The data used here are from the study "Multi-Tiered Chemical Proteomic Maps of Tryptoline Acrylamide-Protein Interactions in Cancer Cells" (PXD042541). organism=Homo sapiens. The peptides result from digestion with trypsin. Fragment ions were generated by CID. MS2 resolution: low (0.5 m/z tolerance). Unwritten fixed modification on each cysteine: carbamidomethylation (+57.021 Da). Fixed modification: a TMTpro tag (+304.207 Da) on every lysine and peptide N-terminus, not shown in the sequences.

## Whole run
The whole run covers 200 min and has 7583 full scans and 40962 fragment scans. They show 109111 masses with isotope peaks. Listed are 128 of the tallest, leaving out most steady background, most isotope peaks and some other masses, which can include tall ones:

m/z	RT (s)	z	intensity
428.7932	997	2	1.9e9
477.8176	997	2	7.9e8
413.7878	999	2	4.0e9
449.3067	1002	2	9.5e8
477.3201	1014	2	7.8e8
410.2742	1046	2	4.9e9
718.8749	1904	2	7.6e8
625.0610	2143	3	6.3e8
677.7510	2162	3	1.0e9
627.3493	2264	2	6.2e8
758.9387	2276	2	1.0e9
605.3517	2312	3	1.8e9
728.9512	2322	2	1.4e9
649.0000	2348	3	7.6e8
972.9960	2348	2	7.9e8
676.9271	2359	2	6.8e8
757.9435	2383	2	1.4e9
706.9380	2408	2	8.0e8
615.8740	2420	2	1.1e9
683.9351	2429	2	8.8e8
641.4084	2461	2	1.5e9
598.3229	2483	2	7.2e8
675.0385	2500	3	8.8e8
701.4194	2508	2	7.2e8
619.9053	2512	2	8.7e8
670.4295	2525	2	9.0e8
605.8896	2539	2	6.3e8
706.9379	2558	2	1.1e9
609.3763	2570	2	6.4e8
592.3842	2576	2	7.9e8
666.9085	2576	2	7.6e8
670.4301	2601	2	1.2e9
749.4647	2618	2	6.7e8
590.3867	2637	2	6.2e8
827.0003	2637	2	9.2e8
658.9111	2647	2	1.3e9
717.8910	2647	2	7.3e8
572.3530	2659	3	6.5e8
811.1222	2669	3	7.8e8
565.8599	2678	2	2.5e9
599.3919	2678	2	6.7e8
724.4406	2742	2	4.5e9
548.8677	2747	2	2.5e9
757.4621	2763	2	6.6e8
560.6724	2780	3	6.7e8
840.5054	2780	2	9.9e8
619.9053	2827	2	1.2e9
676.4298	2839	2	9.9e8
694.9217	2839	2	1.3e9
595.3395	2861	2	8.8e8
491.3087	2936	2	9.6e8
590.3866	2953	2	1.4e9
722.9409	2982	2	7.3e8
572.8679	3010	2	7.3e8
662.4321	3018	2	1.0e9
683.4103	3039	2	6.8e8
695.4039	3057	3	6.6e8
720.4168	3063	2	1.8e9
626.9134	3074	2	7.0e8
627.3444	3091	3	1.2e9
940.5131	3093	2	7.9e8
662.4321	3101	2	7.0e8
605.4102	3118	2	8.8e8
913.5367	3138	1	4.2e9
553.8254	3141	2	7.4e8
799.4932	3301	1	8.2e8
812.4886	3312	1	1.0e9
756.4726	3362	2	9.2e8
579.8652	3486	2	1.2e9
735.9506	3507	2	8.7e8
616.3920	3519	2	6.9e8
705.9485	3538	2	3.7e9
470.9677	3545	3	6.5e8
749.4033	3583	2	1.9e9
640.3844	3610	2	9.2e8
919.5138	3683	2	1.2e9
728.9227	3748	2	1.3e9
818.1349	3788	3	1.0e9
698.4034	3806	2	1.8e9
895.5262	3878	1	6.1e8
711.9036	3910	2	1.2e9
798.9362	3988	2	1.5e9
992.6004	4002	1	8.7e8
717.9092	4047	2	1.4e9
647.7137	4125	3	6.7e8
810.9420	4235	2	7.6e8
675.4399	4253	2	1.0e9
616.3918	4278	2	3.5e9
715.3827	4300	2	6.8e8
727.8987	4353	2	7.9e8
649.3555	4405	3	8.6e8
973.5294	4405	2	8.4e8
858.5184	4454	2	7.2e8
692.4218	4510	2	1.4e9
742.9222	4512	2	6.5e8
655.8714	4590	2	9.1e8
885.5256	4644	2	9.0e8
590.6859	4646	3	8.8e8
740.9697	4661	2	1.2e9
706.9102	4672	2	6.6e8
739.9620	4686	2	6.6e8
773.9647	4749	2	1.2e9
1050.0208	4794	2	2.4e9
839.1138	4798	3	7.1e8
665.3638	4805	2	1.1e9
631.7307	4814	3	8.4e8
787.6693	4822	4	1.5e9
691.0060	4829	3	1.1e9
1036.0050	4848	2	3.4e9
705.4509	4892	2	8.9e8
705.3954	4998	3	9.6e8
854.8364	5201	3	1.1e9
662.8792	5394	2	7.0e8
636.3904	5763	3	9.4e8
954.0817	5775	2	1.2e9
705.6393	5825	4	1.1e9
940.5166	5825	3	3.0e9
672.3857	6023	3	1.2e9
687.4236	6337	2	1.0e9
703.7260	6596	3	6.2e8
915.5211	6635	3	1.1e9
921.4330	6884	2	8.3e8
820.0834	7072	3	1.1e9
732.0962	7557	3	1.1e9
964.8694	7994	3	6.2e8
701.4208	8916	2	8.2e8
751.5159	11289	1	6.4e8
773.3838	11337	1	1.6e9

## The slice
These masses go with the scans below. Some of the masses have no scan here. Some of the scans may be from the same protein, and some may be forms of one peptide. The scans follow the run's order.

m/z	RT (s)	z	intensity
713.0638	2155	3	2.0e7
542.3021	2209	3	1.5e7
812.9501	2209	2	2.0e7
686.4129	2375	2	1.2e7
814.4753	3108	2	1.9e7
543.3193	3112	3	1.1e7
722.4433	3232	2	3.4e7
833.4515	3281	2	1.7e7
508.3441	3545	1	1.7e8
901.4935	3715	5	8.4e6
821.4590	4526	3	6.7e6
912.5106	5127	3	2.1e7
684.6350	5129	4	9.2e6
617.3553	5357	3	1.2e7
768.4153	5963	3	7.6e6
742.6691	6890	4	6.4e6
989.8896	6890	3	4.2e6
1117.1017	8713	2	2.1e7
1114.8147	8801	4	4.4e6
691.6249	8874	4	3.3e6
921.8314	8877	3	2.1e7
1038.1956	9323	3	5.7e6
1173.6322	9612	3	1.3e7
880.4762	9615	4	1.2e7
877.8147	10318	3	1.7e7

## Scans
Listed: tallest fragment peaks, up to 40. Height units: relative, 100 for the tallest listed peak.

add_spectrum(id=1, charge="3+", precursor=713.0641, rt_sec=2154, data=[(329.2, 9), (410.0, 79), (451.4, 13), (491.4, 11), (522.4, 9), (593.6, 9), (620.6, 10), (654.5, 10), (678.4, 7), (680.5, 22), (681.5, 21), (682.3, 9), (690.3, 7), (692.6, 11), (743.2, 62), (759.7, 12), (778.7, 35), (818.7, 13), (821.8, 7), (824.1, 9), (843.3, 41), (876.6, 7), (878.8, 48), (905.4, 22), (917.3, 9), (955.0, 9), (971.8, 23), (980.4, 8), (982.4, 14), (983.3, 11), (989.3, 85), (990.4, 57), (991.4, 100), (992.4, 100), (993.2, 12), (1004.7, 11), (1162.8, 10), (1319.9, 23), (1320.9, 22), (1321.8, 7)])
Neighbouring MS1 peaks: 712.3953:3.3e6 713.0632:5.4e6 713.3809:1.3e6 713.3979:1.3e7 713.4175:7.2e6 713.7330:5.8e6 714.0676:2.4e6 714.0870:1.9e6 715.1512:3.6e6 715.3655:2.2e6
Fragment ions: 329.2 y3 | 818.7 y5 | 410.0 y5^2 | 1004.7 y7 | 1162.8 y9 | 759.7 y12^2 | 824.1 y13^2 | 491.4 b1 | 620.6 b2 | 876.6 b4 | 1319.9 b9 | 905.4 b11^2 | 982.4 b13^2 | 1320.9 b9 iso1
Plausible peptides:
* WEQQVSAADGKPGR, probability 99%

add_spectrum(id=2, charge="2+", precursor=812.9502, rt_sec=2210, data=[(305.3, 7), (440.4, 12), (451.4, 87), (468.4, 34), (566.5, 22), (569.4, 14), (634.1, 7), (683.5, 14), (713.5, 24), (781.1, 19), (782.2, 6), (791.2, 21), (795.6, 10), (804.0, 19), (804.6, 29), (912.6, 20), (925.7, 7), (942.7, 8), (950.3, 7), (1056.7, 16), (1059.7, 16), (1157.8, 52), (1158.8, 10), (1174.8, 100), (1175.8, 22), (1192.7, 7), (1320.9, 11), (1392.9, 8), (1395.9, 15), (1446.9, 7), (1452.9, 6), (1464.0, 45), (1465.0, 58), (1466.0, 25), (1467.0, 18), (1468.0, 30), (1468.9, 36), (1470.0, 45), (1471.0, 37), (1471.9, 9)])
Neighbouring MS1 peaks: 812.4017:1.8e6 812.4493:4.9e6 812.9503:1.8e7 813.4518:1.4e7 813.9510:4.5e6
Fragment ions: 451.4 y1 | 566.5 y2 | 713.5 y3 | 942.7 y5 | 1056.7 y6 | 1157.8 y7 | 468.4 b1 | 569.4 b2 | 683.5 b3 | 912.6 b5 | 1059.7 b6 | 1174.8 b7 | 925.7 y5-17 | 440.4 a1 | 804.0 p-18^2 | 1158.8 y7 iso1 | 1175.8 b7 iso1
Plausible peptides:
* YTNQTFDK, probability 99%

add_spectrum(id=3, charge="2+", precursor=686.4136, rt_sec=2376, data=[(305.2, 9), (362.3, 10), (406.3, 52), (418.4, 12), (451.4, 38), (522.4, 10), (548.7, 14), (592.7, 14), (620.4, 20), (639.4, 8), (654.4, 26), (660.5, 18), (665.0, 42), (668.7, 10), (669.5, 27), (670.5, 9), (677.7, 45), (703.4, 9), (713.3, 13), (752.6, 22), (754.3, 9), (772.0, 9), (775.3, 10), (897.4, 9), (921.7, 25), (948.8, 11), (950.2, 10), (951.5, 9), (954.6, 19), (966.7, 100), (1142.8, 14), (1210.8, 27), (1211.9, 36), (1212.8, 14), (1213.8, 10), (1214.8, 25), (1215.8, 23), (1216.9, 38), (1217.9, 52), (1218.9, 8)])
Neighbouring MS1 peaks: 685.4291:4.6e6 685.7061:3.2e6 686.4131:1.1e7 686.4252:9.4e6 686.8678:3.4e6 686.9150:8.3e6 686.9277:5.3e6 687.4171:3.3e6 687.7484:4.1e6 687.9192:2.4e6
Fragment ions: 451.4 y1 | 522.4 y2 | 669.5 y3 | 966.7 y6 | 406.3 b1 | 703.4 b4 | 921.7 b6 | 677.7 p-18^2 | 670.5 y3 iso1
Plausible peptides:
* TPAEFAK, probability 95%

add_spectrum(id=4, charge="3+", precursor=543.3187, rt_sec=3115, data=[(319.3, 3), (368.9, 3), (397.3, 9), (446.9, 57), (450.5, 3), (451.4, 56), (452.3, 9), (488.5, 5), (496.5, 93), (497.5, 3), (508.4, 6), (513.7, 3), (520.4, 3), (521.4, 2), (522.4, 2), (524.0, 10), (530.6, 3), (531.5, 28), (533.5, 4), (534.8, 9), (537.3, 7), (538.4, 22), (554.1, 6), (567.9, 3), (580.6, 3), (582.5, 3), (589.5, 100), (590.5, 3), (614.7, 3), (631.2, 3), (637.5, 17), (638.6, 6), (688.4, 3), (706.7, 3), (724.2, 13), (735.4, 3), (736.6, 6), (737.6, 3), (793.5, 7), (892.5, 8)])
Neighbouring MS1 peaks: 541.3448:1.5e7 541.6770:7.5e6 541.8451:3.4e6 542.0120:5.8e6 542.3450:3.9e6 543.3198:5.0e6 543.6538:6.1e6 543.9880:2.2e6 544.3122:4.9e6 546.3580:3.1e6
Fragment ions: 451.4 y1 | 538.4 y2 | 637.5 y3 | 319.3 y3^2 | 736.6 y4 | 368.9 y4^2 | 793.5 b6 | 397.3 b6^2 | 892.5 b7 | 446.9 b7^2 | 496.5 b8^2 | 589.5 b10^2 | 520.4 y2-18 | 452.3 y1 iso1 | 638.6 y3 iso1 | 737.6 y4 iso1
Plausible peptides:
* GGGDMAVVVSK, probability 95%

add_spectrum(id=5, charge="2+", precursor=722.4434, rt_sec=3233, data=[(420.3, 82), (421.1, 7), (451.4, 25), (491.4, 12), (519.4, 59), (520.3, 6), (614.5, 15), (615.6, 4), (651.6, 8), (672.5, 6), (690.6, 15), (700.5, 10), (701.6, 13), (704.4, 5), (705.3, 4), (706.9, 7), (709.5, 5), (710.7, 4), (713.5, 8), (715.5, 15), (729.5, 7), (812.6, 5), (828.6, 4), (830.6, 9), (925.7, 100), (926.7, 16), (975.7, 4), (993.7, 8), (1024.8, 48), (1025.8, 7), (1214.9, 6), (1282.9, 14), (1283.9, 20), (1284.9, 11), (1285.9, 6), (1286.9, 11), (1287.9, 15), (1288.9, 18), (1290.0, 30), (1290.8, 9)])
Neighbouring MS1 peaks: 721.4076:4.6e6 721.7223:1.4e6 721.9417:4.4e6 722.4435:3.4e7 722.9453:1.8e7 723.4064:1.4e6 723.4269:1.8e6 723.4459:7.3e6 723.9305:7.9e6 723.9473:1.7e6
Fragment ions: 451.4 y1 | 614.5 y2 | 715.5 y3 | 828.6 y4 | 925.7 y5 | 1024.8 y6 | 420.3 b1 | 519.4 b2 | 729.5 b4 | 830.6 b5 | 993.7 b6 | 812.6 b5-18 | 975.7 b6-18 | 491.4 a2 | 701.6 a4 | 713.5 p-18^2 | 421.1 b1 iso1 | 520.3 b2 iso1 | 615.6 y2 iso1 | 926.7 y5 iso1 | 1025.8 y6 iso1
Plausible peptides:
* DVPITYK, probability 99%

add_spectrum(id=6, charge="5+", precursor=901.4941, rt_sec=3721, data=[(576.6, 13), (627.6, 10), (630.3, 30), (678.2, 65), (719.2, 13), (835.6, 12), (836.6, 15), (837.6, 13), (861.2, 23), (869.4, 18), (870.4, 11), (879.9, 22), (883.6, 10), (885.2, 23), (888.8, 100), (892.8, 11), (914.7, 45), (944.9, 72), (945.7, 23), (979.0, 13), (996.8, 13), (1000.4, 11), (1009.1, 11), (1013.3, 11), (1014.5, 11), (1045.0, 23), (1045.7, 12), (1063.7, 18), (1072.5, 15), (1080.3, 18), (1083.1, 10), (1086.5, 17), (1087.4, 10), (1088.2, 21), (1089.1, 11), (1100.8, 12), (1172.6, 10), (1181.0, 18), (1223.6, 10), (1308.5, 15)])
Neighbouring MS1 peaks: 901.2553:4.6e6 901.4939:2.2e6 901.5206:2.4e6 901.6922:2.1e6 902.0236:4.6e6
Fragment ions: 944.9 y14^2 | 1009.1 y15^2 | 1088.2 y17^2 | 1181.0 y19^2 | 892.8 y22^3 | 1223.6 y29^3 | 835.6 b5 | 678.2 b7^2 | 914.7 b12^2 | 979.0 b13^2 | 1100.8 b16^2 | 1308.5 b20^2
Plausible peptides:
* TDTNVSKPSFAAESVGQSAEPPKPSVEPALQQHR with an M+1 precursor, probability 85%
* none of these, probability 15%

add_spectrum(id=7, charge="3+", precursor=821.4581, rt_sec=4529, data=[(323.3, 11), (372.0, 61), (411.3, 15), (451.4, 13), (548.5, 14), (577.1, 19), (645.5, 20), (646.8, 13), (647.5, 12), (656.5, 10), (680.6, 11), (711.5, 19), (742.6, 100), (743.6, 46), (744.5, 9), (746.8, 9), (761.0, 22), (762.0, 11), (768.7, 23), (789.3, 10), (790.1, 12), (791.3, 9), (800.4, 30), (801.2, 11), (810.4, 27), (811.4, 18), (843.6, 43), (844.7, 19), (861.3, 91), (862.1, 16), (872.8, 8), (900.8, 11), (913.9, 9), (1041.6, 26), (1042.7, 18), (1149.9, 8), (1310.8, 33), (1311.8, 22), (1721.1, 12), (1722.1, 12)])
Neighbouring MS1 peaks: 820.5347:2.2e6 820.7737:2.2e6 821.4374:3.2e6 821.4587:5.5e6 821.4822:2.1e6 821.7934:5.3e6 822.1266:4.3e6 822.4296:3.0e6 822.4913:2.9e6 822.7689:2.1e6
Fragment ions: 451.4 y1 | 548.5 y2 | 645.5 y3 | 323.3 y3^2 | 742.6 y4 | 372.0 y4^2 | 843.6 y5 | 577.1 y8^2 | 711.5 y11^2 | 1041.6 b7 | 1310.8 b10 | 761.0 b12^2 | 810.4 b13^2 | 1721.1 b14 | 861.3 b14^2 | 900.8 b15-18^2 | 743.6 y4 iso1 | 844.7 y5 iso1 | 1042.7 b7 iso1 | 1311.8 b10 iso1 | 1722.1 b14 iso1
Plausible peptides:
* NTSSSMEPTAPLVTPPPK, probability 90%

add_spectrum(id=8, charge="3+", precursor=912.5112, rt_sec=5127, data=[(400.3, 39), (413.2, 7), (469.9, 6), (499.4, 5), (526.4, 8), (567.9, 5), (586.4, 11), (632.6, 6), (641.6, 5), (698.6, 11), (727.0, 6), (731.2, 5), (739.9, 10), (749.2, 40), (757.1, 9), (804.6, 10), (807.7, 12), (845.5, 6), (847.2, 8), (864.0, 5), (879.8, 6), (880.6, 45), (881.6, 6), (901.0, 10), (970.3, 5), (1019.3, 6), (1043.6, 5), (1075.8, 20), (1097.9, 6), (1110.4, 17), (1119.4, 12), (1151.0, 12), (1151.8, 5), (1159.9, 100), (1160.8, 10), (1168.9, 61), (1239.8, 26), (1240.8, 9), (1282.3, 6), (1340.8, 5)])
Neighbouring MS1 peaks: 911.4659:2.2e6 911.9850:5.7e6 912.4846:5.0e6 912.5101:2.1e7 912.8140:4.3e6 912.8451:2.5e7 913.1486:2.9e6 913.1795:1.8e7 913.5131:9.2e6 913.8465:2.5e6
Fragment ions: 400.3 y3 | 499.4 y4 | 586.4 y5 | 1043.6 y9 | 1239.8 y11 | 1340.8 y12 | 526.4 b7^2 | 641.6 b9^2 | 698.6 b10^2 | 749.2 b11^2 | 847.2 b13^2 | 1019.3 b16^2 | 1075.8 b17^2 | 1119.4 b18^2 | 1168.9 b19^2 | 807.7 b5-18 | 739.9 b11-18^2 | 1110.4 b18-18^2 | 1159.9 b19-18^2 | 1240.8 y11 iso1
Plausible peptides:
* AAIHQILTENTPVSEQLSVPQR, probability 99%

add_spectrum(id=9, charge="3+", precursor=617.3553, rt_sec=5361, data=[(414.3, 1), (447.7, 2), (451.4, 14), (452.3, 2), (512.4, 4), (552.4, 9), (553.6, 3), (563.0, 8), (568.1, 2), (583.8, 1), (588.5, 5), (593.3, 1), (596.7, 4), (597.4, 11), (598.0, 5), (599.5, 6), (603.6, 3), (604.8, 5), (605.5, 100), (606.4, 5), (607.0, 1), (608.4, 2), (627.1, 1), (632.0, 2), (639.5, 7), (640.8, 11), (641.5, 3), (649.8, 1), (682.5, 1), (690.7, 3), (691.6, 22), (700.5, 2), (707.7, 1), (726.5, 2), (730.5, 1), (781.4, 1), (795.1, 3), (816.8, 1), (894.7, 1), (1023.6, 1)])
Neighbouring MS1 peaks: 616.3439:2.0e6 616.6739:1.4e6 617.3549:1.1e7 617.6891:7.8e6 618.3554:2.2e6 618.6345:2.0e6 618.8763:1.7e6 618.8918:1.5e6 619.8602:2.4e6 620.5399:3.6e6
Fragment ions: 451.4 y1 | 552.4 y2 | 639.5 y3 | 512.4 b6^2 | 563.0 b7^2 | 597.4 b8-18^2 | 640.8 b9-18^2 | 691.6 b10-18^2 or y10-17^2
Plausible peptides:
* FSEILETSSTK, probability 99%

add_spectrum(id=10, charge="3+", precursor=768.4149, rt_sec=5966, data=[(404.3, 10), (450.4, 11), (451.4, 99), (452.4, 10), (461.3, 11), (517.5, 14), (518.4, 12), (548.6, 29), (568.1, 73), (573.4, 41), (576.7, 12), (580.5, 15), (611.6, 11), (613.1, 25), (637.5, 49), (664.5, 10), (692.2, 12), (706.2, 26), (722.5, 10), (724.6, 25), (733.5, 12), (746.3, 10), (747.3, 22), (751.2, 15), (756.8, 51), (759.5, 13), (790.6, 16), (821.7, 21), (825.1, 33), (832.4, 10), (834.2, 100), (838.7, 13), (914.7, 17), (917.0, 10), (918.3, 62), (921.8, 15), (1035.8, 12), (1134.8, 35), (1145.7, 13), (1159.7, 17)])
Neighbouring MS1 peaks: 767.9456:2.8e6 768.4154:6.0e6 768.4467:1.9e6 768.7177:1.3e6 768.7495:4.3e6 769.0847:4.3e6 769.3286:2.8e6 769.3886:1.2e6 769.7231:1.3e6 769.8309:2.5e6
Fragment ions: 451.4 y1 | 637.5 y2 | 838.7 y4 | 692.2 y9^2 | 756.8 y10^2 | 404.3 b1 | 517.5 b2 | 664.5 b3 | 1035.8 b6 | 1134.8 b7 | 568.1 b7^2 | 611.6 b8^2 | 733.5 b10^2 | 790.6 b11^2 | 834.2 b12^2 | 825.1 b12-18^2 | 918.3 b13-18^2 | 724.6 y3 or b10-18^2 | 452.4 y1 iso1
Plausible peptides:
* VIFQENVSDENSWK, probability 99%

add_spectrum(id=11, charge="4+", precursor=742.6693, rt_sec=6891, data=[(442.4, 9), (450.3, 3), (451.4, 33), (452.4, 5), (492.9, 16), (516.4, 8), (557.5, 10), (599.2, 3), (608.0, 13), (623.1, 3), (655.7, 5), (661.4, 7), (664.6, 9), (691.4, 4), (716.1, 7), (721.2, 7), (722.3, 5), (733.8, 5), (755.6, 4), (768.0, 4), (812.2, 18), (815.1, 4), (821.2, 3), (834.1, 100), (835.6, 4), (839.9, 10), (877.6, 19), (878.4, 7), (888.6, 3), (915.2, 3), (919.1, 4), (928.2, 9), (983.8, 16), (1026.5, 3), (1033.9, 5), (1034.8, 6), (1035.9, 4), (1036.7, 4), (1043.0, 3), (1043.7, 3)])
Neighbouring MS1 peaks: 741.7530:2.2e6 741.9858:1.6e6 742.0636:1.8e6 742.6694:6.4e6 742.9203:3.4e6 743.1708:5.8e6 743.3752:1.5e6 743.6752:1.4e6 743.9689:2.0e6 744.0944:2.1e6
Fragment ions: 451.4 y1 | 442.4 y2^2 | 492.9 y3^2 | 557.5 y4^2 | 608.0 y5^2 | 664.6 y6^2 | 815.1 y9^2 | 915.2 y11^2 | 877.6 b14^2 | 928.2 b15^2 | 1043.0 b17^2 | 812.2 b13-18^2 | 983.8 b16-18^2 | 452.4 y1 iso1
Plausible peptides:
* DMATETDASLSTLLTETKK, probability 99%

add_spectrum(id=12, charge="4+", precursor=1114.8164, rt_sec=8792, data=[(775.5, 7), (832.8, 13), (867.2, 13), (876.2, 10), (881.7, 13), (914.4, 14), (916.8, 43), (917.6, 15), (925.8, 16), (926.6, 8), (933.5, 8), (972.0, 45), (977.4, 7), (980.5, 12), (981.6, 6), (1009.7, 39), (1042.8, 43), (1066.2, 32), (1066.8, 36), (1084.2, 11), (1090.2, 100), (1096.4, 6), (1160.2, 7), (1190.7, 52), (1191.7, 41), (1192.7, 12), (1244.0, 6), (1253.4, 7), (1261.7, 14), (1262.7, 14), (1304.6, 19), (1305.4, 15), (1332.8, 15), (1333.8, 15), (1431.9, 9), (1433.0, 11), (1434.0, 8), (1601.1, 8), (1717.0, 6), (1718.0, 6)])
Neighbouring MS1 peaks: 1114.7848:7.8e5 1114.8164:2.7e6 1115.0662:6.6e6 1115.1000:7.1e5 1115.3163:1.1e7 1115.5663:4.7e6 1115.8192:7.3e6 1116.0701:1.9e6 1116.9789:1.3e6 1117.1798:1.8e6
Fragment ions: 980.5 y8 | 1190.7 y10 | 1261.7 y11 | 1332.8 y12 | 1431.9 y13 | 1717.0 y16 | 977.4 y18^2 | 1304.6 y24^2 | 775.5 b10^2 | 832.8 b11^2 | 876.2 b12^2 | 925.8 b13^2 | 1096.4 b16^2 | 914.4 b21^3 | 933.5 b22^3 | 1009.7 b24^3 | 1066.2 b26^3 | 867.2 b12-18^2 | 981.6 y8 iso1 | 1191.7 y10 iso1 | 1262.7 y11 iso1 | 1333.8 y12 iso1 | 1718.0 y16 iso1
Plausible peptides:
* LVNEMTQHYENSVPEDLTVHVGDIVAAPLPTNGSWYR, probability 90%

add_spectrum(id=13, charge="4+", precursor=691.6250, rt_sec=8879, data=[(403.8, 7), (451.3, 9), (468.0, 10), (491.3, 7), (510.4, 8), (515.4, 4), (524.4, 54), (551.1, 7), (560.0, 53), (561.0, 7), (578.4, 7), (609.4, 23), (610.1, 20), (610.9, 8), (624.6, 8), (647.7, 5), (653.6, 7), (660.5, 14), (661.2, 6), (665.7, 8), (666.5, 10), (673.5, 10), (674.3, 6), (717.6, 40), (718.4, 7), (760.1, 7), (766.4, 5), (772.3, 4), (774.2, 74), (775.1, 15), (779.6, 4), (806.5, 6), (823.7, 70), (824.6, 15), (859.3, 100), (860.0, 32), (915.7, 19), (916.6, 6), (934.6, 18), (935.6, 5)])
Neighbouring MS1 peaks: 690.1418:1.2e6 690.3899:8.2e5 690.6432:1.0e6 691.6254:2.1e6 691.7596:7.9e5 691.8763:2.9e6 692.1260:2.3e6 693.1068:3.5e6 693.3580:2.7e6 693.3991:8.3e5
Fragment ions: 766.4 y6 | 660.5 y11^2 | 717.6 y12^2 | 774.2 y13^2 | 823.7 y14^2 | 859.3 y15^2 | 915.7 y16^2 | 491.3 b1 | 578.4 b2 | 806.5 b4 | 934.6 b5 | 468.0 b5^2 | 524.4 b6^2 | 560.0 b7^2 | 609.4 b8^2 | 673.5 b3-18 | 674.3 b3-18 iso1 | 935.6 b5 iso1
Plausible peptides:
* WSIDQLAVINPVEIDPEDIHR, probability 99%

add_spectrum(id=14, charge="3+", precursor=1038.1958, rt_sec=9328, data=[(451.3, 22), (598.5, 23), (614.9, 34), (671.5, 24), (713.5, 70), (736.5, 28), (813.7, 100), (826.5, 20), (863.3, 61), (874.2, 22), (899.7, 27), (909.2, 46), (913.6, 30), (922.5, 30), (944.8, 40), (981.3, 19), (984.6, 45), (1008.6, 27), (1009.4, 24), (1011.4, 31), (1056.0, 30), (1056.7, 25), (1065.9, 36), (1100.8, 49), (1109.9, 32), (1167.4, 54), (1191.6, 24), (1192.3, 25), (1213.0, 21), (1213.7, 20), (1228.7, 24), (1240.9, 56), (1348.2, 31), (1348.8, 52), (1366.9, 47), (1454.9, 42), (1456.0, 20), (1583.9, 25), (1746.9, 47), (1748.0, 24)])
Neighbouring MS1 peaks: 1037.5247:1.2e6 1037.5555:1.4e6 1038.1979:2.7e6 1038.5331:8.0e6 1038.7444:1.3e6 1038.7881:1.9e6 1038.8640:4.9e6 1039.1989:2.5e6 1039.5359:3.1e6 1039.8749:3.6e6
Fragment ions: 451.3 y1 | 598.5 y2 | 713.5 y3 | 826.5 y4 | 913.6 y5 | 984.6 y6 | 1366.9 y10 | 736.5 b4 | 922.5 b5 | 1583.9 b11 | 1746.9 b12 | 874.2 b12^2 | 1008.6 b15^2 | 1100.8 b17^2 | 1348.8 y10-18 | 1056.0 b16-18^2 | 1191.6 b19-18^2 | 1748.0 b12 iso1
Plausible peptides:
* CSAIWSEDGCIYPATIASIDFK, probability 99%

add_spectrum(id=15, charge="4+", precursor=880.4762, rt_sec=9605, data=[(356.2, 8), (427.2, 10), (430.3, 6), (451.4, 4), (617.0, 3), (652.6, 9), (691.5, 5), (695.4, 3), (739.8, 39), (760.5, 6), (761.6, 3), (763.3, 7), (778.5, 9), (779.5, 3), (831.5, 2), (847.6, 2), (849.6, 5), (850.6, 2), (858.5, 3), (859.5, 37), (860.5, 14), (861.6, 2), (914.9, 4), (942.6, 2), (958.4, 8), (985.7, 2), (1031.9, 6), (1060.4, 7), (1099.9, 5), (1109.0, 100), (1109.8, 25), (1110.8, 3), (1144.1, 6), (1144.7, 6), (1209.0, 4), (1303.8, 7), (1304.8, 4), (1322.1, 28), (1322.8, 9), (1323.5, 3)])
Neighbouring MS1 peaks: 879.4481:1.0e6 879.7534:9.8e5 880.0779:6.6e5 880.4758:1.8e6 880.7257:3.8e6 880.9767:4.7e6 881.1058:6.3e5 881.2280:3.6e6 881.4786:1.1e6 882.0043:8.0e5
Fragment ions: 451.4 y1 | 695.4 y3 | 958.4 y14^2 | 1031.9 y15^2 | 1060.4 y16^2 | 1109.0 y17^2 | 739.8 y17^3 | 1144.1 y18^2 | 1209.0 y19^2 | 1322.1 y21^2 | 691.5 b3 | 778.5 b4 | 1303.8 b9 | 652.6 b9^2 | 760.5 b4-18 | 859.5 b5-18 | 761.6 b4-18 iso1 | 779.5 b4 iso1 | 860.5 b5-18 iso1 | 1304.8 b9 iso1
Plausible peptides:
* WAESVPEEAPGFSNTSLIILHQLEDK, probability 99%

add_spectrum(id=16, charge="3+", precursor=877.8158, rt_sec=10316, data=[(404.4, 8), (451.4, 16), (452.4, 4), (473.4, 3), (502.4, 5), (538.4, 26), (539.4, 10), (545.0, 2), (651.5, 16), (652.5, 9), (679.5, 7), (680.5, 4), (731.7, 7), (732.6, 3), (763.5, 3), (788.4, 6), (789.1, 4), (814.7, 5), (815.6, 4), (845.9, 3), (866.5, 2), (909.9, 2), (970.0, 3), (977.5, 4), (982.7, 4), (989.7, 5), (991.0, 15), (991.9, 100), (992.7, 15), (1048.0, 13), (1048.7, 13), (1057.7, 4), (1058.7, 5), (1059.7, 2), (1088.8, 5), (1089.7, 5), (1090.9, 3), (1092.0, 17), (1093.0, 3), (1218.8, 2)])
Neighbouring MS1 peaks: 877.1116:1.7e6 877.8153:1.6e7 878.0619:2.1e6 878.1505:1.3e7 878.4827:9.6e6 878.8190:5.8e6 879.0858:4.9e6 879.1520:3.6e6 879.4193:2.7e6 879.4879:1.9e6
Fragment ions: 451.4 y1 | 538.4 y2 | 651.5 y3 | 814.7 y4 | 1057.7 y6 | 404.4 b1 | 679.5 b4 | 989.7 b7 | 1088.8 b8 | 731.7 b11^2 | 991.0 b15^2 | 1048.0 b16^2 | 763.5 y10-18^2 | 452.4 y1 iso1 | 539.4 y2 iso1
Plausible peptides:
* VFGAPNVVEDEIDQYLSK, probability 99%

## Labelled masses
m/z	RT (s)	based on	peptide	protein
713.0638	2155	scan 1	WEQQVSAADGKPGR	BCOR
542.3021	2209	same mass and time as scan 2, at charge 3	YTNQTFDK	POLR3B
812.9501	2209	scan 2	YTNQTFDK	POLR3B
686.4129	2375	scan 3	TPAEFAK	POLR3B
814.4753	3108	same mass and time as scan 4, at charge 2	GGGDMAVVVSK	TDRKH
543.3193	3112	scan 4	GGGDMAVVVSK	TDRKH
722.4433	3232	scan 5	DVPITYK	POLR3B
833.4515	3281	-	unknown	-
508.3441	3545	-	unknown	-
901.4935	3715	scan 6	TDTNVSKPSFAAESVGQSAEPPKPSVEPALQQHR with an M+1 precursor	BCOR
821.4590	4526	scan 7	NTSSSMEPTAPLVTPPPK	TDRKH
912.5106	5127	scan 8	AAIHQILTENTPVSEQLSVPQR	TDRKH
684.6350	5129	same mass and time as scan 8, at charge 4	AAIHQILTENTPVSEQLSVPQR	TDRKH
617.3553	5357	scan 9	FSEILETSSTK	BCOR
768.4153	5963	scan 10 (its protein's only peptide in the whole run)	VIFQENVSDENSWK	NFAT5 (rests on one peptide)
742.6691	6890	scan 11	DMATETDASLSTLLTETKK	TDRKH
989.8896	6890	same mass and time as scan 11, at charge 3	DMATETDASLSTLLTETKK	TDRKH
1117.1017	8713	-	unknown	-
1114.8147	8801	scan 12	LVNEMTQHYENSVPEDLTVHVGDIVAAPLPTNGSWYR	TDRKH
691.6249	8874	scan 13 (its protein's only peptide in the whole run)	WSIDQLAVINPVEIDPEDIHR	BORA (rests on one peptide)
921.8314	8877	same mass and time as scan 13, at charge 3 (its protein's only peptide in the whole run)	WSIDQLAVINPVEIDPEDIHR	BORA (rests on one peptide)
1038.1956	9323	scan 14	CSAIWSEDGCIYPATIASIDFK	SMN1
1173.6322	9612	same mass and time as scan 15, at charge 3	WAESVPEEAPGFSNTSLIILHQLEDK	NUP133
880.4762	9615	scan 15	WAESVPEEAPGFSNTSLIILHQLEDK	NUP133
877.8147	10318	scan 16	VFGAPNVVEDEIDQYLSK	NPLOC4

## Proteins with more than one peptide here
- Scans 1, 6 and 9: 3 peptides of BCL-6 corepressor (BCOR, Q6W2J9). These scans cover residues 764-774, 817-850 and 1218-1231 of its 1755 residues.
- Scans 2, 3 and 5: 3 peptides of DNA-directed RNA polymerase III subunit RPC2 (POLR3B, Q9NW08). These scans cover residues 151-157, 782-789 and 853-859 of its 1133 residues.
- Scans 4, 7, 8, 11 and 12: 5 peptides of Tudor and KH domain-containing protein (TDRKH, Q9Y2W6). These scans cover residues 113-134, 239-267, 336-372 and 511-529 of its 561 residues.